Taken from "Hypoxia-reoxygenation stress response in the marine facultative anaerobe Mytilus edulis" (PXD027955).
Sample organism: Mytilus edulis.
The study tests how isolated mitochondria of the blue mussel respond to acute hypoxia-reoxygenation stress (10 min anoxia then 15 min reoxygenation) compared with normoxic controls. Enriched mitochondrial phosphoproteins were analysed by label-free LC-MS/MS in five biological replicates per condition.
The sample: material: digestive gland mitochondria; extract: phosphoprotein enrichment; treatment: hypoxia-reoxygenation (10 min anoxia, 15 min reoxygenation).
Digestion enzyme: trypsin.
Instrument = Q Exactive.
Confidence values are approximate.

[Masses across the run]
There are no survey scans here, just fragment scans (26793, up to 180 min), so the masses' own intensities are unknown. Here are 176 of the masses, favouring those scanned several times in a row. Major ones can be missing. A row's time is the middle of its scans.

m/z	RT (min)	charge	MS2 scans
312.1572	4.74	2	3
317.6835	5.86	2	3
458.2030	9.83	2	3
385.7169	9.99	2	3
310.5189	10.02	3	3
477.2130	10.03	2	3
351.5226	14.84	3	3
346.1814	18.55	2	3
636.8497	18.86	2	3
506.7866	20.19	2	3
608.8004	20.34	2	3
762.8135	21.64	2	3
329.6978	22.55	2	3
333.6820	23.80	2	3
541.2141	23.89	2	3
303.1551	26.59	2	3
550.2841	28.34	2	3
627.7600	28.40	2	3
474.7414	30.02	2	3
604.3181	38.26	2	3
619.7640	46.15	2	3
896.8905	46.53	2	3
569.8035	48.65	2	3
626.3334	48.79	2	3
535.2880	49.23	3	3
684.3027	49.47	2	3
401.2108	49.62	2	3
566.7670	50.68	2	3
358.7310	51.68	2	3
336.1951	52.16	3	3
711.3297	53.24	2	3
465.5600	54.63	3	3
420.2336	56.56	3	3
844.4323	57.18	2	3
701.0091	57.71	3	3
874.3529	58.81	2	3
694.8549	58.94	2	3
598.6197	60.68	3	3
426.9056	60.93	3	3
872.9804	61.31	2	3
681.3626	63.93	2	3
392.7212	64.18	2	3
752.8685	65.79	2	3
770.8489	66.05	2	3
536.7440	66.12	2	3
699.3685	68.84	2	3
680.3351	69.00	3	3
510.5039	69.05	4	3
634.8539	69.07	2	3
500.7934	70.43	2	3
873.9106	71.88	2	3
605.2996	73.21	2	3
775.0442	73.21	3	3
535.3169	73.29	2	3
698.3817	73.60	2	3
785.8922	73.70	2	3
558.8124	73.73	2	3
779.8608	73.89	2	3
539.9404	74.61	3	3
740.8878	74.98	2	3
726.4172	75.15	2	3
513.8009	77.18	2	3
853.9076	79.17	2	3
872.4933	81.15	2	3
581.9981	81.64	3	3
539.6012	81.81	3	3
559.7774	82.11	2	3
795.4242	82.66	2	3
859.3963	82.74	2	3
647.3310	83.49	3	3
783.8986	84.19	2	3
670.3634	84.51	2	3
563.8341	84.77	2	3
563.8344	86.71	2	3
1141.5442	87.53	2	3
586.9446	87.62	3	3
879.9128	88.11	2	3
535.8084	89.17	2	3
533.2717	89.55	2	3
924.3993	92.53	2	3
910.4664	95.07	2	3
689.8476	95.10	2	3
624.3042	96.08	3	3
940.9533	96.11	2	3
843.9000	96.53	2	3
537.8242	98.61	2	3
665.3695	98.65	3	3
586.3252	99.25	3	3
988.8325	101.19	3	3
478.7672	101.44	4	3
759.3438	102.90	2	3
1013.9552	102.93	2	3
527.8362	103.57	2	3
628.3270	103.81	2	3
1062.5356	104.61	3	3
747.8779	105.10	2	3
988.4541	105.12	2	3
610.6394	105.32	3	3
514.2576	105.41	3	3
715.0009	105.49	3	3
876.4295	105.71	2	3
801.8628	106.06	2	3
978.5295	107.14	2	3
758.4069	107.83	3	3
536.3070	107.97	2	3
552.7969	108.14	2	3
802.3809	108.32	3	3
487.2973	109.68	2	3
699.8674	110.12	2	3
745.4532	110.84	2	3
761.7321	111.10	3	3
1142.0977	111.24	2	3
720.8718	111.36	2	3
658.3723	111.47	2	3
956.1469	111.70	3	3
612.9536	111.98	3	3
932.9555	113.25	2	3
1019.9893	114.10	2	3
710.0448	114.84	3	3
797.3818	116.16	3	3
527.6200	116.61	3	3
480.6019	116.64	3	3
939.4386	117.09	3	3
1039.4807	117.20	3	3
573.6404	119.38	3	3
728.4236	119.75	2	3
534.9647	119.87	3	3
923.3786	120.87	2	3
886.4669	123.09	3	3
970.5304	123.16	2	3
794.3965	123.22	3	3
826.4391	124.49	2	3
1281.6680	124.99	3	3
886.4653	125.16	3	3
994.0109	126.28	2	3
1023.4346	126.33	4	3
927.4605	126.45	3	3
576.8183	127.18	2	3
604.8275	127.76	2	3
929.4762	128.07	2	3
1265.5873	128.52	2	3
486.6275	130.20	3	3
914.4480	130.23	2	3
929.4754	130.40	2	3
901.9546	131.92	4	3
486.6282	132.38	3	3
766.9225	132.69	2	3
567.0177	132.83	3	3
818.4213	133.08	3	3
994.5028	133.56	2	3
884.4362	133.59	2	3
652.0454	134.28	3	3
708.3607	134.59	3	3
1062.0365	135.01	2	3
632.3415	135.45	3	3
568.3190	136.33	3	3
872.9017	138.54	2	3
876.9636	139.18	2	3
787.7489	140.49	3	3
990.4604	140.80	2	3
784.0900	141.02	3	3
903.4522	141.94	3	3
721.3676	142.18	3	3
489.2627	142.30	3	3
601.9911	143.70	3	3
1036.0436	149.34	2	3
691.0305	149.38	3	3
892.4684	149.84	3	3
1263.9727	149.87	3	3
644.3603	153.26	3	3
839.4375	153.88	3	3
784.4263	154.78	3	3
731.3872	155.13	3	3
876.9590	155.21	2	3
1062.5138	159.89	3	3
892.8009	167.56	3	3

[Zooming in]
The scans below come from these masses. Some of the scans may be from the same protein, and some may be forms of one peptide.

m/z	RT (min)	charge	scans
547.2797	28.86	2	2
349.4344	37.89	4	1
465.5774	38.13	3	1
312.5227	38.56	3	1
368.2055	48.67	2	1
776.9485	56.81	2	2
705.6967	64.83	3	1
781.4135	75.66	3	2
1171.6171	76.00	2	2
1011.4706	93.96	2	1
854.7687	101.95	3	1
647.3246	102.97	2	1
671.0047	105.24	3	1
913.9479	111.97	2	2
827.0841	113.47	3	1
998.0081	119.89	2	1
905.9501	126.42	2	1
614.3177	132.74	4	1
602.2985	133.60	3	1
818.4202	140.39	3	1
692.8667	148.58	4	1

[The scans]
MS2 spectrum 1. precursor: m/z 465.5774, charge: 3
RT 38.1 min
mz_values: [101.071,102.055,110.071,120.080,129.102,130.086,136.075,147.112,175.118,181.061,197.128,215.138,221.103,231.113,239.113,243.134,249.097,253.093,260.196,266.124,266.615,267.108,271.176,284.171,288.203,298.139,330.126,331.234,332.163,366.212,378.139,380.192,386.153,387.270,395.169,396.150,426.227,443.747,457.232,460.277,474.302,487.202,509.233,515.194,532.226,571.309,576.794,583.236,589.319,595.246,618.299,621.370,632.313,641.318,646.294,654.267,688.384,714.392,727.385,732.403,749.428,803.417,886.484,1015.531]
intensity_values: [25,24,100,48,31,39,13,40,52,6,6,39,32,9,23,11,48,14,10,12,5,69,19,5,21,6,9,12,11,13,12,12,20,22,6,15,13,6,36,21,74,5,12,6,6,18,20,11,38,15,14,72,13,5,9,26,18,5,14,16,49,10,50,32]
Annotated peaks:
* 110.071 = imm. H
* 474.302 = y4
* 621.370 = y5
* 267.108 = internal-EH
* 175.118 = y1
* 886.484 = y7
* 749.428 = y6
* 249.097 = internal-EH-H2O
* 120.080 = imm. F
* 215.138 = a2
* 1015.531 = y8
* 101.071 = imm. Q
* 102.055 = imm. E
* 239.113 = internal-EH-CO
* 387.270 = y3
* 288.203 = y2
* 576.794 = y9(2+)
* 271.176 = y2-NH3
* 732.403 = y6-NH3
* 396.150 = internal-EHE
* 618.299 = a5
* 632.313 = y10-H2O(2+)
* 366.212 = y6-H2O(2+)
* 378.139 = internal-EHE-H2O
* 266.124 = internal-HQ
* 509.233 = b4
* 380.192 = b3
* 243.134 = b2
* 646.294 = b5
* 443.747 = y7(2+)
* 395.169 = internal-EHQ
* 532.226 = internal-HEHQ
* 641.318 = y10(2+)
Proposed peptide: IEHEHQFSVIR (confident)
Protein: Calcium-transporting ATPase (MEDL_42042, A0A8S3TCB2)
Another precursor seems to contribute: QDVEEAIK (2+, m/z 466.24): y1 147.112, y2 260.196, y3 331.234, y4 460.277, y5 589.319, y6 688.384, y7 803.417

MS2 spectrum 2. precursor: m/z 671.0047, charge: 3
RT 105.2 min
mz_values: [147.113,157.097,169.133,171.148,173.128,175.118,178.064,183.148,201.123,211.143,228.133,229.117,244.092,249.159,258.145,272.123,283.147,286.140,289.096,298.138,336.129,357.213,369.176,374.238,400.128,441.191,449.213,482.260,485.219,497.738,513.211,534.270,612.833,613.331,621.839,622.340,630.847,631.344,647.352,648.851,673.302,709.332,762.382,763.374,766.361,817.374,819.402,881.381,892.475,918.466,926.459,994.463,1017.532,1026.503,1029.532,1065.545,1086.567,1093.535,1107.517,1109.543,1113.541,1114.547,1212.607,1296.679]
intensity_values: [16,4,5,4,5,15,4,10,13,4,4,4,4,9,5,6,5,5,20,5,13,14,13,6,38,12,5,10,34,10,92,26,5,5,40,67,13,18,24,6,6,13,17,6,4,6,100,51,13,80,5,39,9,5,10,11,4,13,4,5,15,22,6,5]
Annotated peaks:
* 819.402 = y7
* 513.211 = b4
* 918.466 = y8
* 881.381 = b8
* 994.463 = b9
* 400.128 = b3
* 485.219 = a4
* 534.270 = y4
* 647.352 = y5
* 289.096 = internal-C[Carbamidomethyl]Q
* 762.382 = y6
* 147.113 = y1
* 357.213 = y3-NH3
* 709.332 = b6
* 369.176 = internal-PVGD
* 336.129 = b3-CH4SO
* 1093.535 = b10
* 201.123 = internal-DL-CO
* 441.191 = b8(2+)
* 1029.532 = b10-CH4SO
* 183.148 = internal-IP-CO
* 497.738 = b9(2+)
* 482.260 = internal-PVGDL
* 1017.532 = y9
* 374.238 = y3
* 272.123 = internal-VGD
* 286.140 = internal-GDL
* 449.213 = b4-CH4SO
* 228.133 = internal-QV
* 229.117 = internal-DL
* 157.097 = internal-VG
* 211.143 = internal-IP
* 766.361 = b7
Proposed peptide: DM[Oxidation]HIPVGDLVVGDIC[Carbamidomethyl]QVK (confident)
Protein: Calcium-transporting ATPase (MEDL_42042, A0A8S3TCB2)

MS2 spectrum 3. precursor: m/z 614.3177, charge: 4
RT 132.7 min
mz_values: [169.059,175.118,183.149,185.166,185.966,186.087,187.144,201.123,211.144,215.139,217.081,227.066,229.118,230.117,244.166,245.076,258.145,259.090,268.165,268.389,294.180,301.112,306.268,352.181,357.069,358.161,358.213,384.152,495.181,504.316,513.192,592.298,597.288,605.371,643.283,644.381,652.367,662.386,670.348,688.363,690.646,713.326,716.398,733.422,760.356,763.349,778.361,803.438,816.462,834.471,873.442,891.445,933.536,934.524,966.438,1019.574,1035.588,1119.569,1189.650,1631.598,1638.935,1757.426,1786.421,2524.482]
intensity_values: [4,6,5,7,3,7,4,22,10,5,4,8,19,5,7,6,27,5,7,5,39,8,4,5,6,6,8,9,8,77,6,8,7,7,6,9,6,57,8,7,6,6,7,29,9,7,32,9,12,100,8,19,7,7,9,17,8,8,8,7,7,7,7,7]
Annotated peaks:
* 834.471 = y8
* 504.316 = y4
* 662.386 = y6
* 294.180 = y2
* 778.361 = b7
* 733.422 = y7
* 258.145 = b3
* 201.123 = internal-TV
* 229.118 = internal-VE
* 891.445 = b8
* 816.462 = y8-H2O
* 211.144 = internal-PL
* 644.381 = y6-H2O
* 760.356 = b7-H2O
* 301.112 = internal-DGQ
* 227.066 = internal-ED-H2O
* 873.442 = b8-H2O
* 358.213 = y7-H2O(2+)
* 933.536 = y9
* 605.371 = y5
* 186.087 = internal-GQ
* 716.398 = y7-NH3
* 597.288 = b6-H2O
* 358.161 = internal-VEE
* 245.076 = internal-ED
* 183.149 = internal-PL-CO
* 259.090 = internal-EE
* 217.081 = internal-ED-CO
Proposed peptide: SGIVEEYLVEDGQTVTAGTPLFK selected as M+1 (confident)
Protein: Dihydrolipoyllysine-residue succinyltransferase component of 2-oxoglutarate dehydrogenase complex, mitochondrial (MEDL_41700, A0A8S3TBG8)

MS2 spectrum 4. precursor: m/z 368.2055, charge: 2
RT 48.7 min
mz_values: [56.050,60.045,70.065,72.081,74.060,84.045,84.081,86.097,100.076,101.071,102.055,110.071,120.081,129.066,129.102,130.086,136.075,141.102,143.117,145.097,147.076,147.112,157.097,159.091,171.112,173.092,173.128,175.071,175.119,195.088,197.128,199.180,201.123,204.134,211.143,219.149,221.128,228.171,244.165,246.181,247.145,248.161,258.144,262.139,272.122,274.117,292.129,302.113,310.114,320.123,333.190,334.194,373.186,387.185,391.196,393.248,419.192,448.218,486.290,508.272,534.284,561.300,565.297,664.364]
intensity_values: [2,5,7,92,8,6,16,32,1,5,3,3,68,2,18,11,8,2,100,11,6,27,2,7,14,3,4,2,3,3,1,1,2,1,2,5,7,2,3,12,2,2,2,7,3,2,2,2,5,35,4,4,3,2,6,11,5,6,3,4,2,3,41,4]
Annotated peaks:
* 143.117 = a2
* 72.081 = imm. V
* 120.081 = imm. F
* 565.297 = y5
* 320.123 = internal-GDF
* 147.112 = y1
* 129.102 = y1-H2O
* 84.081 = imm. K-NH3
* 171.112 = b2
* 246.181 = y2
* 130.086 = y1-NH3
* 393.248 = y3
* 419.192 = internal-VGDF
* 219.149 = internal-FV-CO
* 508.272 = y4
* 664.364 = y6
* 272.122 = internal-VGD
* 247.145 = internal-FV
* 228.171 = y2-H2O
* 157.097 = internal-VG
Proposed peptide: AVGDFVK (confident)
Protein: Dihydrolipoyllysine-residue succinyltransferase component of 2-oxoglutarate dehydrogenase complex, mitochondrial (MEDL_41700, A0A8S3TBG8)

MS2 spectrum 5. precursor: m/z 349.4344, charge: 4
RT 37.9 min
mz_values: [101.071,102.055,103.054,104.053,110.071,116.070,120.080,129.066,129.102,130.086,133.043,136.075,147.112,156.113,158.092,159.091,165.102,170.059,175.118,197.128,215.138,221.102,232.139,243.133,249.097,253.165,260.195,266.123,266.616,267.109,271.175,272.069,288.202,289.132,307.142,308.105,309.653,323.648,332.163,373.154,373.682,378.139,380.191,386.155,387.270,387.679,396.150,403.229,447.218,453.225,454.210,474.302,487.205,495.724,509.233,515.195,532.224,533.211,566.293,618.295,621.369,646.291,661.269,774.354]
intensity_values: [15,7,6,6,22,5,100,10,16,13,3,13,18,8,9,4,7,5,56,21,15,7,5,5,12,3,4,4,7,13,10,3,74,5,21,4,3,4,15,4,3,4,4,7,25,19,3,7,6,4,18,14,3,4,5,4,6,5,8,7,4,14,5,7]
The same neutral mass as scan 1, in a different charge state and at about the same time. Shared peaks include that scan's b3, b4, b5, y1, y2, y3, y4 and y5.
Annotated peaks:
* 120.080 = imm. F
* 288.202 = y2
* 175.118 = y1
* 387.270 = y3
* 110.071 = imm. H
* 387.679 = b6(2+)
* 101.071 = imm. Q
* 215.138 = a2
* 646.291 = b5
* 474.302 = y4
* 267.109 = internal-EH
* 249.097 = internal-EH-H2O
* 271.175 = y2-NH3
* 158.092 = y1-NH3
* 618.295 = a5
* 774.354 = b6
* 102.055 = imm. E
* 532.224 = internal-HEHQ
* 243.133 = b2
* 509.233 = b4
* 533.211 = internal-EHEH
* 621.369 = y5
* 495.724 = b8-H2O(2+)
* 323.648 = b5(2+)
* 266.123 = internal-HQ
* 378.139 = internal-EHE-H2O
* 380.191 = b3
* 396.150 = internal-EHE
Proposed peptide: IEHEHQFSVIR (confident)
Protein: Calcium-transporting ATPase (MEDL_42042, A0A8S3TCB2)

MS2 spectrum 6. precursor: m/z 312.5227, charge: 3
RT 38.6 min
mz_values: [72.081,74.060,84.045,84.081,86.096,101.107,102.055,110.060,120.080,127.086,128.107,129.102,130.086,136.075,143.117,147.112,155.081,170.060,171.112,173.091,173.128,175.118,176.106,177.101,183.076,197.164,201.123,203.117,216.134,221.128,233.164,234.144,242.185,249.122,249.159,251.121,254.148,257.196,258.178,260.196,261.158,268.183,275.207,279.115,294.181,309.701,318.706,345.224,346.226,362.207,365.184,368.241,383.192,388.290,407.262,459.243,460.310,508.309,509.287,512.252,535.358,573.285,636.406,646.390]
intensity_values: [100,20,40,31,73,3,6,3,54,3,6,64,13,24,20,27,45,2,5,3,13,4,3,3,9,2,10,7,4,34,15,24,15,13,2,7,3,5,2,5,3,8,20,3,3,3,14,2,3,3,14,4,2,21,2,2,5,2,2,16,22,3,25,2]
Annotated peaks:
* 72.081 = imm. V
* 86.096 = imm. L/I
* 129.102 = y1-H2O
* 120.080 = imm. F
* 84.045 = imm. E-H2O
* 221.128 = internal-TF-CO
* 84.081 = imm. K-NH3
* 147.112 = y1
* 636.406 = y5
* 535.358 = y4
* 388.290 = y3
* 74.060 = y1(2+)
* 143.117 = internal-AV-CO
* 275.207 = y2
* 233.164 = internal-FL-CO
* 242.185 = internal-LK
* 318.706 = y5(2+)
* 173.128 = internal-VT-CO
* 249.122 = internal-TF
* 130.086 = y1-NH3
* 201.123 = internal-VT
* 183.076 = b2-H2O
* 268.183 = y4(2+)
* 102.055 = a1
* 171.112 = internal-AV
* 257.196 = y2-H2O
* 368.241 = y6(2+)
* 309.701 = y5-H2O(2+)
* 261.158 = internal-FL
* 173.091 = a2
* 362.207 = internal-TFL
* 101.107 = imm. K
* 258.178 = y2-NH3
* 383.192 = b4-H2O
Proposed peptide: EAVTFLKK (confident)
Protein: Dihydrolipoyllysine-residue succinyltransferase component of 2-oxoglutarate dehydrogenase complex, mitochondrial (MEDL_41700, A0A8S3TBG8)

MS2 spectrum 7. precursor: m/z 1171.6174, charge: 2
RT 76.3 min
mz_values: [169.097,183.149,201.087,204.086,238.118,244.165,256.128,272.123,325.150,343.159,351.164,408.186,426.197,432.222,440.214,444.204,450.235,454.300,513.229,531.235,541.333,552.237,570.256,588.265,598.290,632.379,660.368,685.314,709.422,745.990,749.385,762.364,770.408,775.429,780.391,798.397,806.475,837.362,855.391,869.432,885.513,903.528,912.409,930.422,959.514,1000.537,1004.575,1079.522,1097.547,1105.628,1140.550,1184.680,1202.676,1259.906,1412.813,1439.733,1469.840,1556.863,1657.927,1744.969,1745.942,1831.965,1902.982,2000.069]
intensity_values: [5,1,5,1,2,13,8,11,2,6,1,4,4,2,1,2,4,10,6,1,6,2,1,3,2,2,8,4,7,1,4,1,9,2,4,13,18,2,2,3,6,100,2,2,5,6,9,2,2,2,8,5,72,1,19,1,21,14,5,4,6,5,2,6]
Annotated peaks:
* 903.528 = y9
* 1202.676 = y12
* 1469.840 = y15
* 1412.813 = y14
* 806.475 = y8
* 1556.863 = y16
* 244.165 = y2
* 272.123 = b3
* 454.300 = y4
* 1004.575 = y10
* 256.128 = internal-PAS
* 1140.550 = b13
* 709.422 = y7
* 343.159 = b4
* 2000.069 = y21
* 885.513 = y9-H2O
* 1000.537 = y21(2+)
* 541.333 = y5
* 1657.927 = y17
* 1831.965 = y19
* 169.097 = internal-AP
* 201.087 = b2
* 450.235 = internal-PPPAS
* 685.314 = b8
* 325.150 = b4-H2O
* 930.422 = b11
* 1105.628 = y11
* 238.118 = internal-PAS-H2O
* 912.409 = b11-H2O
* 855.391 = b10-H2O
* 444.204 = internal-PASST
* 440.214 = b5
Proposed peptide: AEAAPASSTSGPIPTTPPPASPLPK (confident)
Protein: Dihydrolipoyllysine-residue succinyltransferase component of 2-oxoglutarate dehydrogenase complex, mitochondrial (MEDL_41700, A0A8S3TBG8)

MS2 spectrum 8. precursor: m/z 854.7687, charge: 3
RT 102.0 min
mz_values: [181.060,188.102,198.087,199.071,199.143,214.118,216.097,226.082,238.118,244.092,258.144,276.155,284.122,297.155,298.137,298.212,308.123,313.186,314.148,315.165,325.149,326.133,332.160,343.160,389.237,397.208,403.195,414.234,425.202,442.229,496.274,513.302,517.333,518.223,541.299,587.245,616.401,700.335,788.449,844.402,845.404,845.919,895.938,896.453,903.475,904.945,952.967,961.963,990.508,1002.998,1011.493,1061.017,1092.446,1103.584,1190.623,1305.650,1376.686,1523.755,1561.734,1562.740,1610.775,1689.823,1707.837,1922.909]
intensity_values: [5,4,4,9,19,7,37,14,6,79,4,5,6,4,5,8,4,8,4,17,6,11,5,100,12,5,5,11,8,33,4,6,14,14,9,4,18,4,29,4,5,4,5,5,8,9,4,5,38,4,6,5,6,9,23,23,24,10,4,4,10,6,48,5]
Annotated peaks:
* 343.160 = b3
* 244.092 = b2
* 1707.837 = y16
* 990.508 = y9
* 216.097 = a2
* 442.229 = b4
* 788.449 = y7
* 1376.686 = y13
* 1190.623 = y11
* 1305.650 = y12
* 199.143 = internal-VV
* 616.401 = y5
* 315.165 = a3
* 226.082 = b2-H2O
* 517.333 = y4
* 518.223 = internal-PSFAD
* 389.237 = y3
* 414.234 = a4
* 326.133 = b3-NH3
* 1523.755 = y14
* 1610.775 = y15
* 904.945 = y17(2+)
* 1103.584 = y10
* 541.299 = b5
* 298.212 = internal-VVV
* 313.186 = internal-VVN
* 903.475 = y8
* 425.202 = b4-NH3
* 214.118 = internal-VN
* 1689.823 = y16-H2O
* 513.302 = a5
* 325.149 = b3-H2O
* 1011.493 = y19(2+)
* 403.195 = internal-PSFA
* 895.938 = y17-H2O(2+)
* 332.160 = internal-PSF
* 276.155 = y2
* 961.963 = y18(2+)
* 952.967 = y18-H2O(2+)
* 258.144 = y2-H2O
* 314.148 = internal-PSF-H2O
Proposed peptide: NEVVVVNTPSFADSISDGDVKLEK (confident)
Protein: Dihydrolipoyllysine-residue succinyltransferase component of 2-oxoglutarate dehydrogenase complex, mitochondrial (MEDL_41700, A0A8S3TBG8)

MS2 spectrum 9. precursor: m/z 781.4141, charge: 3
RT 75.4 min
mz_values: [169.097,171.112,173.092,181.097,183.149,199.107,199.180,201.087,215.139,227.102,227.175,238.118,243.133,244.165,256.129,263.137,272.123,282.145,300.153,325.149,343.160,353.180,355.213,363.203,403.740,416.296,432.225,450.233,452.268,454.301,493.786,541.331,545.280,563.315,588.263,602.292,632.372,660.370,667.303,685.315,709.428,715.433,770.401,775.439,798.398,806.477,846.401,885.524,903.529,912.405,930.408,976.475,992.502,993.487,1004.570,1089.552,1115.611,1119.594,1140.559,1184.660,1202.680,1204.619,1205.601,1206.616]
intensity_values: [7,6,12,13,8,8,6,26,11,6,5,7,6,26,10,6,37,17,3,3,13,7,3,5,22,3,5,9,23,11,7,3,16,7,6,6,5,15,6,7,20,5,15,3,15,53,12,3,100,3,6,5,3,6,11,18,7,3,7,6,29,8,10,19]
Same neutral mass as scan 7, at another charge. Shared peaks include that scan's y2, y4, y5, y7, y8, y9, y10 and y12.
Annotated peaks:
* 903.529 = y9
* 806.477 = y8
* 272.123 = b3
* 1202.680 = y12
* 201.087 = b2
* 244.165 = y2
* 452.268 = y9(2+)
* 403.740 = y8(2+)
* 709.428 = y7
* 282.145 = internal-PTT-H2O
* 343.160 = b4
* 181.097 = internal-PT-H2O
* 173.092 = a2
* 1004.570 = y10
* 454.301 = y4
* 256.129 = internal-PAS
* 450.233 = internal-PPPAS
* 199.107 = internal-PT
* 1140.559 = b13
* 238.118 = internal-PAS-H2O
* 563.315 = internal-PPASPL
* 169.097 = internal-AP
* 685.315 = b8
* 353.180 = internal-PPAS
* 493.786 = y10-H2O(2+)
* 667.303 = b8-H2O
* 930.408 = b11
* 1184.660 = y12-H2O
* 171.112 = internal-PT-CO
* 363.203 = internal-PPPA
* 541.331 = y5
* 355.213 = y7(2+)
* 300.153 = internal-PTT
* 325.149 = b4-H2O
* 912.405 = b11-H2O
* 885.524 = y9-H2O
Proposed peptide: AEAAPASSTSGPIPTTPPPASPLPK (confident)
Protein: Dihydrolipoyllysine-residue succinyltransferase component of 2-oxoglutarate dehydrogenase complex, mitochondrial (MEDL_41700, A0A8S3TBG8)

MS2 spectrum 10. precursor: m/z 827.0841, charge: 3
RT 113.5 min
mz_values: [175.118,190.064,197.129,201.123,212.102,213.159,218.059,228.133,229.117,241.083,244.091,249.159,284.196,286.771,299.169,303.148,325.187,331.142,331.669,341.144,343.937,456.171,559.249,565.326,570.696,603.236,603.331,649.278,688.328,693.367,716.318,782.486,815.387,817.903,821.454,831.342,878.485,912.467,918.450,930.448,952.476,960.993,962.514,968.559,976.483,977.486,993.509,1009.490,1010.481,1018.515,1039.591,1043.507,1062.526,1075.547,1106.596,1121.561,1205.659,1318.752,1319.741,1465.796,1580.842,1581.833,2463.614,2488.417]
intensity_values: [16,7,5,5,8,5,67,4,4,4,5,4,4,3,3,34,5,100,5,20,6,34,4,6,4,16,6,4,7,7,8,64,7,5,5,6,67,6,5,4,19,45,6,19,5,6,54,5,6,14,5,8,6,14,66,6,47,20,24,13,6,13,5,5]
Annotated peaks:
* 331.142 = b3
* 878.485 = y7
* 218.059 = b2
* 1106.596 = y9
* 993.509 = y8
* 1205.659 = y10
* 960.993 = y16(2+)
* 456.171 = internal-DPNE
* 303.148 = a3
* 1318.752 = y11
* 341.144 = internal-PNE
* 952.476 = y16-NH3(2+)
* 175.118 = y1
* 603.236 = internal-PNEDF
* 1018.515 = y17(2+)
* 1465.796 = y12
* 212.102 = internal-PN
* 716.318 = internal-PNEDFL
* 693.367 = y5
* 190.064 = a2
* 1580.842 = y13
* 603.331 = y10(2+)
* 912.467 = y15(2+)
* 201.123 = internal-LD-CO
* 244.091 = internal-NE
* 821.454 = y6
* 1009.490 = y17-H2O(2+)
* 213.159 = internal-LV
* 976.483 = y8-NH3
* 559.249 = b5
* 229.117 = internal-LD
* 284.196 = internal-GIL
Proposed peptide: C[Carbamidomethyl]GILDPNEDFLVIDGKEFNKR (confident)
Protein: Calcium-transporting ATPase (MEDL_42042, A0A8S3TCB2)

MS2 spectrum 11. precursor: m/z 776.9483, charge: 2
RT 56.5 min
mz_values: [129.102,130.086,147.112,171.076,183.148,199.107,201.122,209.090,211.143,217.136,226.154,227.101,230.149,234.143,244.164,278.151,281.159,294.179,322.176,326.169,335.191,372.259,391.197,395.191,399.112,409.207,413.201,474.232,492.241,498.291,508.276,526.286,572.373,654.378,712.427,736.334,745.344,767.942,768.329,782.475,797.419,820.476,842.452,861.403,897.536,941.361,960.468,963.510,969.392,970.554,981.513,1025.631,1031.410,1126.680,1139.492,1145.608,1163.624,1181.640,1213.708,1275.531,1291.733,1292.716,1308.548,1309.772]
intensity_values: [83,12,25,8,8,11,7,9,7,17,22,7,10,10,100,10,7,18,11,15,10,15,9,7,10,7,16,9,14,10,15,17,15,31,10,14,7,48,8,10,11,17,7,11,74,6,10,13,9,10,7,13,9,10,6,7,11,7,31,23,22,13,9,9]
Annotated peaks:
* 244.164 = y2
* 129.102 = y1-H2O
* 897.536 = y8
* 767.942 = prec-H2O(2+)
* 1213.708 = y11
* 654.378 = internal-PLDSIK
* 147.112 = y1
* 226.154 = y2-H2O
* 526.286 = internal-PLDSI
* 413.201 = internal-PLDS
* 372.259 = y3
* 326.169 = internal-PLD
* 572.373 = y5
* 963.510 = b9-H2O
* 1025.631 = y9
* 130.086 = y1-NH3
* 199.107 = a2
* 322.176 = b3-H2O
* 1163.624 = b11-H2O
* 1126.680 = y10
* 230.149 = internal-TK
* 712.427 = y13(2+)
* 782.475 = y7-H2O
* 1309.772 = y12-NH3
* 209.090 = b2-H2O
* 183.148 = internal-PI-CO
* 227.101 = b2
* 1181.640 = b11
* 211.143 = internal-PI
* 409.207 = b4-H2O
* 201.122 = internal-IS
* 981.513 = b9
Proposed peptide: EPISTKPLDSIKPK (confident)
Protein: Dihydrolipoyllysine-residue succinyltransferase component of 2-oxoglutarate dehydrogenase complex, mitochondrial (MEDL_41700, A0A8S3TBG8)

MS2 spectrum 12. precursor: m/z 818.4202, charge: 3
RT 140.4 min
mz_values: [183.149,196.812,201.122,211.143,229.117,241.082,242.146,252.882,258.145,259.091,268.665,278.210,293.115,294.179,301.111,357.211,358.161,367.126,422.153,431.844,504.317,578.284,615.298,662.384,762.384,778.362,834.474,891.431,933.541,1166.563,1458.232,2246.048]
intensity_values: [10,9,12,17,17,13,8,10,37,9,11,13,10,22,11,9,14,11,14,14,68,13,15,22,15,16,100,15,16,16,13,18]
Annotated peaks:
* 834.474 = y8
* 504.317 = y4
* 258.145 = b3
* 294.179 = y2
* 662.384 = y6
* 229.117 = internal-VE
* 211.143 = internal-PL
* 778.362 = b7
* 933.541 = y9
* 891.431 = b8
* 615.298 = b6
* 422.153 = internal-EEY
* 358.161 = internal-VEE
* 241.082 = internal-EE-H2O
* 201.122 = internal-TV
* 183.149 = internal-PL-CO
* 293.115 = internal-EY
* 259.091 = internal-EE
* 357.211 = b4
Proposed peptide: SGIVEEYLVEDGQTVTAGTPLFK (probable)
Protein: Dihydrolipoyllysine-residue succinyltransferase component of 2-oxoglutarate dehydrogenase complex, mitochondrial (MEDL_41700, A0A8S3TBG8)

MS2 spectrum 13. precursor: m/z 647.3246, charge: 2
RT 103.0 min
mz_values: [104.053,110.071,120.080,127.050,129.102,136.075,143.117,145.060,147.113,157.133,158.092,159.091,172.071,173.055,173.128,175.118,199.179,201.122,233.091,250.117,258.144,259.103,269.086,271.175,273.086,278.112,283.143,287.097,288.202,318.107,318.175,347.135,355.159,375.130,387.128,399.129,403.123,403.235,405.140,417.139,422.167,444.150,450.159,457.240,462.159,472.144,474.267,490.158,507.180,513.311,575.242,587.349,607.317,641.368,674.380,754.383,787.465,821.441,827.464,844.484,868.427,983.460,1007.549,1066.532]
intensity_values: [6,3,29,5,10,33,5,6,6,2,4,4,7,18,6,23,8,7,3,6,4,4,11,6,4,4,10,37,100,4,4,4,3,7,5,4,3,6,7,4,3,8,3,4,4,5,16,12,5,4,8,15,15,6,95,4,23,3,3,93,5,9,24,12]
Annotated peaks:
* 288.202 = y2
* 674.380 = y6
* 844.484 = y8
* 287.097 = b3
* 136.075 = imm. Y
* 1007.549 = y9
* 175.118 = y1
* 787.465 = y7
* 173.055 = b2
* 474.267 = y4
* 587.349 = y5
* 490.158 = b5-NH3
* 269.086 = b3-H2O
* 201.122 = internal-IS
* 172.071 = internal-GN
* 271.175 = y2-NH3
* 173.128 = internal-IS-CO
* 145.060 = a2
* 250.117 = internal-NY-CO
* 507.180 = b5
* 158.092 = y1-NH3
* 278.112 = internal-NY
* 457.240 = y4-NH3
* 259.103 = a3
* 258.144 = internal-GIS
* 422.167 = a4
* 827.464 = y8-NH3
* 450.159 = b4
Proposed peptide: DGNYGISIADLR (confident)
Protein: Calcium-transporting ATPase (MEDL_42042, A0A8S3TCB2)

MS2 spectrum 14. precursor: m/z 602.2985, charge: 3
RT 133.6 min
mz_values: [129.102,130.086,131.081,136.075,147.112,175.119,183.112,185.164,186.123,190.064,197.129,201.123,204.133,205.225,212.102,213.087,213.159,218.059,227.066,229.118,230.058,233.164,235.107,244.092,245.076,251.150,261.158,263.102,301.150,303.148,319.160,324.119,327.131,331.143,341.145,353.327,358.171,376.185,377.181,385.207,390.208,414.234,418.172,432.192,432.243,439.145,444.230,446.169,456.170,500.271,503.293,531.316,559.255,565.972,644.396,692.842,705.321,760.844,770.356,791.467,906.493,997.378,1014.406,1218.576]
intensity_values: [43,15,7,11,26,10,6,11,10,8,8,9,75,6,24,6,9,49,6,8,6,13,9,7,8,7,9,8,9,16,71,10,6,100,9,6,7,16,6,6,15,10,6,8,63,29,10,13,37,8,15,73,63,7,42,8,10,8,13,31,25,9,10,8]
Against scan 10, the neutral mass is about 674.36 Da lighter. Shared peaks include that scan's b2, b3 and b5. Shifted by that mass: scan 10's y7 to 204.133 (y2 here), y8 to 319.160 (y3 here), y9 to 432.243 (y4 here), y11 to 644.396 (y6 here), y13 to 906.493 (y8 here).
Annotated peaks:
* 331.143 = b3
* 204.133 = y2
* 531.316 = y5
* 319.160 = y3
* 559.255 = b5
* 432.243 = y4
* 218.059 = b2
* 129.102 = y1-H2O
* 644.396 = y6
* 456.170 = internal-DPNE
* 791.467 = y7
* 147.112 = y1
* 906.493 = y8
* 212.102 = internal-PN
* 303.148 = a3
* 376.185 = internal-DFL
* 130.086 = y1-NH3
* 770.356 = b7
* 233.164 = internal-FL-CO
* 185.164 = internal-LV-CO
* 444.230 = b4
* 1014.406 = b9
* 186.123 = y2-H2O
* 414.234 = y4-H2O
* 301.150 = y3-H2O
* 261.158 = internal-FL
* 341.145 = internal-PNE
* 235.107 = internal-DF-CO
* 213.159 = internal-LV
* 997.378 = b9-NH3
* 201.123 = internal-LD-CO
* 229.118 = internal-LD
* 263.102 = internal-DF
* 245.076 = internal-ED
* 190.064 = a2
* 244.092 = internal-NE
* 327.131 = internal-DPN
* 227.066 = internal-ED-H2O
* 385.207 = internal-VIDG
* 213.087 = internal-DP
Proposed peptide: C[Carbamidomethyl]GILDPNEDFLVIDGK (confident)
Protein: Calcium-transporting ATPase (MEDL_42042, A0A8S3TCB2)

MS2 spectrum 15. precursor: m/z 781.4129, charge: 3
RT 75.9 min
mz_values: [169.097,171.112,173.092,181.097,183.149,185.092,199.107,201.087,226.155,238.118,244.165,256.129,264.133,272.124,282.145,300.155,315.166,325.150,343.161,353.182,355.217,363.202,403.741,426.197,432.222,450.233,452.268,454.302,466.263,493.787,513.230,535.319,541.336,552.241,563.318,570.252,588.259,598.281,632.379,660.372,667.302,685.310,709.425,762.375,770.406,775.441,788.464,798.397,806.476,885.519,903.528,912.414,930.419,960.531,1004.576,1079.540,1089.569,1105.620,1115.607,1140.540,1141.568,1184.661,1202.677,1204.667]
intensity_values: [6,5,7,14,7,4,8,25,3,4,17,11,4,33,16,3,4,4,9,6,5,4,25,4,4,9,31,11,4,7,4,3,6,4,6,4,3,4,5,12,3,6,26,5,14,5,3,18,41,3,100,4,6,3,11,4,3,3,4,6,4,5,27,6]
The same neutral mass as scan 7, in a different charge state and at about the same time. The peaks in common include that scan's y4, y5, y7, y8, y9, y10, y11 and y12.
Annotated peaks:
* 903.528 = y9
* 806.476 = y8
* 272.124 = b3
* 452.268 = y9(2+)
* 1202.677 = y12
* 709.425 = y7
* 403.741 = y8(2+)
* 201.087 = b2
* 244.165 = y2
* 282.145 = internal-PTT-H2O
* 181.097 = internal-PT-H2O
* 454.302 = y4
* 256.129 = internal-PAS
* 1004.576 = y10
* 343.161 = b4
* 450.233 = internal-PPPAS
* 199.107 = internal-PT
* 173.092 = a2
* 493.787 = y10-H2O(2+)
* 353.182 = internal-PPAS
* 930.419 = b11
* 685.310 = b8
* 541.336 = y5
* 563.318 = internal-PPASPL
* 169.097 = internal-AP
* 355.217 = y7(2+)
* 1184.661 = y12-H2O
* 171.112 = internal-PT-CO
* 315.166 = a4
* 238.118 = internal-PAS-H2O
* 363.202 = internal-PPPA
* 325.150 = b4-H2O
* 598.281 = b7
* 185.092 = internal-SP
* 466.263 = internal-PASPL
* 667.302 = b8-H2O
* 226.155 = y2-H2O
* 1105.620 = y11
* 300.155 = internal-PTT
* 885.519 = y9-H2O
* 788.464 = y8-H2O
Proposed peptide: AEAAPASSTSGPIPTTPPPASPLPK (confident)
Protein: Dihydrolipoyllysine-residue succinyltransferase component of 2-oxoglutarate dehydrogenase complex, mitochondrial (MEDL_41700, A0A8S3TBG8)

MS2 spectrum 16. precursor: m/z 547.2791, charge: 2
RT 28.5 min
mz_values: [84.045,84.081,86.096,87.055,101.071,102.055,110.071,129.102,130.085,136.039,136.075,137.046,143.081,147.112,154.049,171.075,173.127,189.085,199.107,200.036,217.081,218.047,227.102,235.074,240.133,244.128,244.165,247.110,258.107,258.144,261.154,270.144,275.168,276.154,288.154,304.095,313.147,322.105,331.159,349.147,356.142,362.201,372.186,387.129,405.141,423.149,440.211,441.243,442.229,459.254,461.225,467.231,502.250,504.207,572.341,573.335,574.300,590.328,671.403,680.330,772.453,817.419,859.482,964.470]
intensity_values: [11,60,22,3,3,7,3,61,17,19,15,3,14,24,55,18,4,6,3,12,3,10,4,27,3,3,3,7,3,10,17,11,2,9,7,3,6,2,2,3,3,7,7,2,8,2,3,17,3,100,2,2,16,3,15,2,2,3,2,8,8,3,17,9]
Annotated peaks:
* 459.254 = y4
* 129.102 = y1-H2O
* 84.081 = imm. K-NH3
* 235.074 = b2
* 147.112 = y1
* 86.096 = imm. L/I
* 171.075 = b2-CH4SO
* 261.154 = y2
* 441.243 = y4-H2O
* 859.482 = y8
* 130.085 = y1-NH3
* 572.341 = y5
* 270.144 = internal-STV-H2O
* 772.453 = y7
* 405.141 = b4-H2O
* 362.201 = y3
* 288.154 = internal-STV
* 313.147 = internal-PTN
* 189.085 = internal-ST
* 244.128 = y2-NH3
* 87.055 = imm. N
* 442.229 = y4-NH3
* 504.207 = b5-H2O
* 258.107 = b3-CH4SO
* 304.095 = b3-H2O
* 199.107 = internal-PT
* 423.149 = b4
* 322.105 = b3
* 671.403 = y6
Proposed peptide: SM[Oxidation]STVIPTNK (confident)
Protein: Calcium-transporting ATPase (MEDL_42042, A0A8S3TCB2)

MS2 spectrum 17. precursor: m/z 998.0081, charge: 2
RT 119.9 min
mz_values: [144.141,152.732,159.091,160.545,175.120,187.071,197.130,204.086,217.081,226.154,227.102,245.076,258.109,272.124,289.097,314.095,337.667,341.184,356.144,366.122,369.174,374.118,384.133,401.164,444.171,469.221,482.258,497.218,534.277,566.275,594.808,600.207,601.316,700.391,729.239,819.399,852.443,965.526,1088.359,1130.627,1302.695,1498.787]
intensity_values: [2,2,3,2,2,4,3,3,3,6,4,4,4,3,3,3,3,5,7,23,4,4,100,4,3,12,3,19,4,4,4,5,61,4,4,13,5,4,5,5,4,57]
Compared with scan 2, the neutral mass is about 15.99 Da lighter. Shared peaks include scan 2's y4 and y7. Moved by the same mass: that scan's b3 to 384.133, b4 to 497.218.
Annotated peaks:
* 384.133 = b3
* 1498.787 = y14
* 366.122 = b3-H2O
* 497.218 = b4
* 819.399 = y7
* 469.221 = a4
* 356.144 = a3
* 1130.627 = y10
* 534.277 = y4
* 1302.695 = y12
* 369.174 = internal-PVGD
* 272.124 = internal-VGD
* 482.258 = internal-PVGDL
* 197.130 = internal-PV
* 289.097 = internal-C[Carbamidomethyl]Q
Proposed peptide: DMHIPVGDLVVGDIC[Carbamidomethyl]QVK (probable)
Protein: Calcium-transporting ATPase (MEDL_42042, A0A8S3TCB2)

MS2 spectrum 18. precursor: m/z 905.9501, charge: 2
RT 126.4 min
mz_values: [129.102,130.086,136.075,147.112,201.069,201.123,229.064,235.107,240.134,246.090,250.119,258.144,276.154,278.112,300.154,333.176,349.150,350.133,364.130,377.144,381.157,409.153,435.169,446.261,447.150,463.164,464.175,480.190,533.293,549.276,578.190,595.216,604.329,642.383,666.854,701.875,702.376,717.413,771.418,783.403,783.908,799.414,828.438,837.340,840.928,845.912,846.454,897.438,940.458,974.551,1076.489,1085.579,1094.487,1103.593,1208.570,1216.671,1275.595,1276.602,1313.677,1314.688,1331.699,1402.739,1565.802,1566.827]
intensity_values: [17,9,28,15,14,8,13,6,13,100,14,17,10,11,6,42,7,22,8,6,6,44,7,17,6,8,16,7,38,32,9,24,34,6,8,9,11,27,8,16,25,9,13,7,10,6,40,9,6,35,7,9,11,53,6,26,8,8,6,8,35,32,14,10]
Annotated peaks:
* 246.090 = b2
* 1103.593 = y10
* 409.153 = b3
* 333.176 = y3
* 846.454 = y8
* 533.293 = y5
* 1331.699 = y12
* 974.551 = y9
* 604.329 = y6
* 1402.739 = y13
* 136.075 = imm. Y
* 717.413 = y7
* 1216.671 = y11
* 783.908 = y14(2+) M+1
* 595.216 = b5
* 350.133 = internal-YAD
* 129.102 = y1-H2O
* 446.261 = y4
* 258.144 = y2-H2O
* 464.175 = internal-NYAD
* 783.403 = y14(2+)
* 147.112 = y1
* 250.119 = internal-NY-CO
* 1565.802 = y14
* 828.438 = y8-H2O
* 229.064 = b2-NH3
* 278.112 = internal-NY
* 702.376 = y13(2+) M+1
* 1094.487 = b9
* 276.154 = y2
* 897.438 = prec-NH3(2+)
* 578.190 = b5-NH3
* 130.086 = y1-NH3
* 1085.579 = y10-H2O
* 701.875 = y13(2+)
* 463.164 = b4-NH3
* 201.123 = internal-SL
* 349.150 = internal-NYA
* 837.340 = b7
* 480.190 = b4
* 300.154 = internal-ADI
* 235.107 = internal-YA
* 381.157 = a3
Proposed peptide: MNYADIEKEIASLGEK (confident)
Protein: Dihydrolipoyllysine-residue succinyltransferase component of 2-oxoglutarate dehydrogenase complex, mitochondrial (MEDL_41700, A0A8S3TBG8)

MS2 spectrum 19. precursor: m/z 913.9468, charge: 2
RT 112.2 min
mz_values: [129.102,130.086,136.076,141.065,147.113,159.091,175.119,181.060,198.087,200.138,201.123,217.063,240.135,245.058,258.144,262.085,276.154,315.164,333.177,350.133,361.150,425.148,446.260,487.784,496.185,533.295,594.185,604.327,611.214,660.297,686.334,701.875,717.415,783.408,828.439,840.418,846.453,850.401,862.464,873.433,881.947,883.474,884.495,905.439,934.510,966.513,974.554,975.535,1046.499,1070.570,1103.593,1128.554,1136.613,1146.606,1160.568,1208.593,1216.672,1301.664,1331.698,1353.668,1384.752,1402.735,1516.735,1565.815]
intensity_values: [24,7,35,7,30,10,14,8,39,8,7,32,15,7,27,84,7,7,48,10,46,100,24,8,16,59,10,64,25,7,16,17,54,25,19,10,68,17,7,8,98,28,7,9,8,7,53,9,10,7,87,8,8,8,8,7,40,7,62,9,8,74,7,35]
Relative to scan 18, the neutral mass is about 15.99 Da heavier. Recurring here: scan 18's y9, y10, y11, y12, y13, y13(2+), y14 and y14(2+). Moved by the same mass: that scan's b2 to 262.085, b3 to 425.148, b4 to 496.185, b5 to 611.214.
Annotated peaks:
* 425.148 = b3
* 881.947 = prec-CH4SO(2+)
* 1103.593 = y10
* 262.085 = b2
* 1402.735 = y13
* 846.453 = y8
* 604.327 = y6
* 1331.698 = y12
* 533.295 = y5
* 717.415 = y7
* 974.554 = y9
* 333.177 = y3
* 361.150 = b3-CH4SO
* 1216.672 = y11
* 198.087 = b2-CH4SO
* 136.076 = imm. Y
* 1565.815 = y14
* 147.113 = y1
* 258.144 = y2-H2O
* 783.408 = y14(2+)
* 611.214 = b5
* 446.260 = y4
* 129.102 = y1-H2O
* 828.439 = y8-H2O
* 701.875 = y13(2+)
* 496.185 = b4
* 840.418 = y15(2+)
* 594.185 = b5-NH3
* 350.133 = internal-YAD
* 905.439 = prec-NH3(2+)
* 487.784 = y9(2+)
* 1384.752 = y13-H2O
* 315.164 = y3-H2O
* 130.086 = y1-NH3
* 201.123 = internal-SL
* 245.058 = b2-NH3
* 276.154 = y2
* 660.297 = b6-CH4SO
Proposed peptide: M[Oxidation]NYADIEKEIASLGEK (confident)
Protein: Dihydrolipoyllysine-residue succinyltransferase component of 2-oxoglutarate dehydrogenase complex, mitochondrial (MEDL_41700, A0A8S3TBG8)

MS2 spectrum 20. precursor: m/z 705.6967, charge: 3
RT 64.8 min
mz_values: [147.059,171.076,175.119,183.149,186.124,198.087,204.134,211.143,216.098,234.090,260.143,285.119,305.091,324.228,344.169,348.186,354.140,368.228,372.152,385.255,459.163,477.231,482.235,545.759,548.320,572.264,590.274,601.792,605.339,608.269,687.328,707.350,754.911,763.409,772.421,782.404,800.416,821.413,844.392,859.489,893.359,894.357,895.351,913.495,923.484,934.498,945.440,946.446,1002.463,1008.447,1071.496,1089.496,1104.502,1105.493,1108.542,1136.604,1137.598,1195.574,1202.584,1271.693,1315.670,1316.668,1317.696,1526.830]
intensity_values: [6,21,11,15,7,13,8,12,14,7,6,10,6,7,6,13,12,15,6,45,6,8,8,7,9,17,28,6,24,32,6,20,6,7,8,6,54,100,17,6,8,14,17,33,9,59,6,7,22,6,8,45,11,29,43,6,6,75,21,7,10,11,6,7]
Annotated peaks:
* 800.416 = b8
* 1089.496 = y11
* 913.495 = b9
* 608.269 = y6
* 590.274 = b6
* 1002.463 = y10
* 1202.584 = y12
* 707.350 = y7
* 572.264 = b6-H2O
* 844.392 = y8
* 348.186 = y4
* 1316.668 = y13 M+1
* 1315.670 = y13
* 204.134 = y2
* 772.421 = a8
* 477.231 = y5
* 1071.496 = y11-H2O
* 946.446 = y9 M+1
* 186.124 = b2
* 1271.693 = b13
* 324.228 = internal-PIL
* 763.409 = y15(2+)
* 945.440 = y9
* 687.328 = b7
* 782.404 = b8-H2O
* 601.792 = y12(2+)
* 344.169 = b7(2+)
Proposed peptide: KGESTSPILLSGTHVMEGSGK (confident)
Protein: Calcium-transporting ATPase (MEDL_42042, A0A8S3TCB2)

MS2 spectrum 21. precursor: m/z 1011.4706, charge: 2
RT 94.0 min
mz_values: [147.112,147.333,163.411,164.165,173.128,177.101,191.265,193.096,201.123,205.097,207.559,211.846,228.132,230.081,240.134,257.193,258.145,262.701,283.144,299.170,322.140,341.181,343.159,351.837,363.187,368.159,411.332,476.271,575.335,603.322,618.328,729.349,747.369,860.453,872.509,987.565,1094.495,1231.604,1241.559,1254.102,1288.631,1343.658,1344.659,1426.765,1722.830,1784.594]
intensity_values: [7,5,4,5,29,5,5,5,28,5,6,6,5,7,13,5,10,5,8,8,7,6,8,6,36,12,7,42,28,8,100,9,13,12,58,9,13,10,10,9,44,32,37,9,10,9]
Annotated peaks:
* 872.509 = y8
* 476.271 = y4
* 363.187 = y3
* 575.335 = y5
* 368.159 = b3
* 258.145 = y2-H2O
* 147.112 = y1
* 177.101 = a2
* 205.097 = b2
Proposed peptide: GFYYM[Oxidation]DQNNPSLVLSEK selected as M+1 (probable); else GFYYM[Oxidation]DQNN[Deamidated]PSLVLSEK (unlikely)
The extra dalton could be deamidation or an isotope peak.
Protein: DNASE2 (MEDL_49018, A0A8S3TYD3)

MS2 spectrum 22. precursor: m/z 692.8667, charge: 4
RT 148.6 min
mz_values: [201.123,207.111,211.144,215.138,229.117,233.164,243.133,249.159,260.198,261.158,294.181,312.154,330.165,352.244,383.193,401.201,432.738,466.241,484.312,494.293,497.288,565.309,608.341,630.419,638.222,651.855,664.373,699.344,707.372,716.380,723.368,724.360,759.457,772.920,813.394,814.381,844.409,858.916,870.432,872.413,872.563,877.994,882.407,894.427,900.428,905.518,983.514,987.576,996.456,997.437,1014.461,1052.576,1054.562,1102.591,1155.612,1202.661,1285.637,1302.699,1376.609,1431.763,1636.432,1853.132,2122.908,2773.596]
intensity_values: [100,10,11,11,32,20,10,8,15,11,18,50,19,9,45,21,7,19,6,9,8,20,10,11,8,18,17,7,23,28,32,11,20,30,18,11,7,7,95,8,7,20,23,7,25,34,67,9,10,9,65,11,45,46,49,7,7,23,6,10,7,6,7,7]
Annotated peaks:
* 1014.461 = b9
* 312.154 = internal-ETV-H2O
* 1102.591 = y9
* 772.920 = y13(2+)
* 716.380 = y12(2+)
* 900.428 = b8
* 1302.699 = y11
* 882.407 = b8-H2O
* 707.372 = y12-H2O(2+)
* 759.457 = y6
* 877.994 = y15(2+)
* 233.164 = a2
* 330.165 = internal-ETV
* 651.855 = y11(2+)
* 813.394 = b7
* 260.198 = y2
* 630.419 = y5
* 261.158 = b2
* 996.456 = b9-H2O
* 1431.763 = y12
* 494.293 = y8(2+)
* 987.576 = y8
* 997.437 = b9-NH3
* 497.288 = b4
* 699.344 = b6
* 484.312 = y4-H2O
Proposed peptide: FIVHSDNSNPLLETVDDLEKEILK (confident)
Protein: ADPGK (MEDL_43337, A0A8S3THE2)

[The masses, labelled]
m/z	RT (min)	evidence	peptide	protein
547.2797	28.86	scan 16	SM[Oxidation]STVIPTNK	Calcium-transporting ATPase (A0A8S3TCB2)
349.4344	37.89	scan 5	IEHEHQFSVIR	Calcium-transporting ATPase (A0A8S3TCB2)
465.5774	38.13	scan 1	IEHEHQFSVIR	Calcium-transporting ATPase (A0A8S3TCB2)
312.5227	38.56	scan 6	EAVTFLKK	Dihydrolipoyllysine-residue succinyltransferase component of 2-oxoglutarate dehydrogenase complex, mitochondrial (A0A8S3TBG8)
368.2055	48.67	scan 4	AVGDFVK	Dihydrolipoyllysine-residue succinyltransferase component of 2-oxoglutarate dehydrogenase complex, mitochondrial (A0A8S3TBG8)
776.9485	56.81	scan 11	EPISTKPLDSIKPK	Dihydrolipoyllysine-residue succinyltransferase component of 2-oxoglutarate dehydrogenase complex, mitochondrial (A0A8S3TBG8)
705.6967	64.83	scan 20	KGESTSPILLSGTHVMEGSGK	Calcium-transporting ATPase (A0A8S3TCB2)
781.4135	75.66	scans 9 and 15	AEAAPASSTSGPIPTTPPPASPLPK	Dihydrolipoyllysine-residue succinyltransferase component of 2-oxoglutarate dehydrogenase complex, mitochondrial (A0A8S3TBG8)
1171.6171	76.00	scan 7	AEAAPASSTSGPIPTTPPPASPLPK	Dihydrolipoyllysine-residue succinyltransferase component of 2-oxoglutarate dehydrogenase complex, mitochondrial (A0A8S3TBG8)
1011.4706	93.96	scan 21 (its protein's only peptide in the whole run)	GFYYM[Oxidation]DQNNPSLVLSEK selected as M+1	DNASE2 (A0A8S3TYD3) (rests on one peptide)
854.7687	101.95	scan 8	NEVVVVNTPSFADSISDGDVKLEK	Dihydrolipoyllysine-residue succinyltransferase component of 2-oxoglutarate dehydrogenase complex, mitochondrial (A0A8S3TBG8)
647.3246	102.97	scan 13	DGNYGISIADLR	Calcium-transporting ATPase (A0A8S3TCB2)
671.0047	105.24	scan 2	DM[Oxidation]HIPVGDLVVGDIC[Carbamidomethyl]QVK	Calcium-transporting ATPase (A0A8S3TCB2)
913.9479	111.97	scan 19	M[Oxidation]NYADIEKEIASLGEK	Dihydrolipoyllysine-residue succinyltransferase component of 2-oxoglutarate dehydrogenase complex, mitochondrial (A0A8S3TBG8)
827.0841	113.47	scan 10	C[Carbamidomethyl]GILDPNEDFLVIDGKEFNKR	Calcium-transporting ATPase (A0A8S3TCB2)
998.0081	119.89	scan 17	DMHIPVGDLVVGDIC[Carbamidomethyl]QVK	Calcium-transporting ATPase (A0A8S3TCB2)
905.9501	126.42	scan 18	MNYADIEKEIASLGEK	Dihydrolipoyllysine-residue succinyltransferase component of 2-oxoglutarate dehydrogenase complex, mitochondrial (A0A8S3TBG8)
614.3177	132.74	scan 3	SGIVEEYLVEDGQTVTAGTPLFK selected as M+1	Dihydrolipoyllysine-residue succinyltransferase component of 2-oxoglutarate dehydrogenase complex, mitochondrial (A0A8S3TBG8)
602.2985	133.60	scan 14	C[Carbamidomethyl]GILDPNEDFLVIDGK	Calcium-transporting ATPase (A0A8S3TCB2)
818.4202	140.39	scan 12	SGIVEEYLVEDGQTVTAGTPLFK	Dihydrolipoyllysine-residue succinyltransferase component of 2-oxoglutarate dehydrogenase complex, mitochondrial (A0A8S3TBG8)
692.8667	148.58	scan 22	FIVHSDNSNPLLETVDDLEKEILK	ADPGK (A0A8S3THE2)

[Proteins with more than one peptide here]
- Scans 1, 2, 5, 10, 13, 14, 16, 17 and 20: 7 peptides of Calcium-transporting ATPase (MEDL_42042, A0A8S3TCB2). These scans cover residues 16-27, 173-183, 187-204, 237-257, 593-602 and 740-760 of its 972 residues.
- Scans 3, 4, 6, 7, 8, 9, 11, 12, 15, 18 and 19: 7 peptides of Dihydrolipoyllysine-residue succinyltransferase component of 2-oxoglutarate dehydrogenase complex, mitochondrial (MEDL_41700, A0A8S3TBG8). These scans cover residues 81-111, 133-155, 185-223, 353-368 and 446-453 of its 468 residues.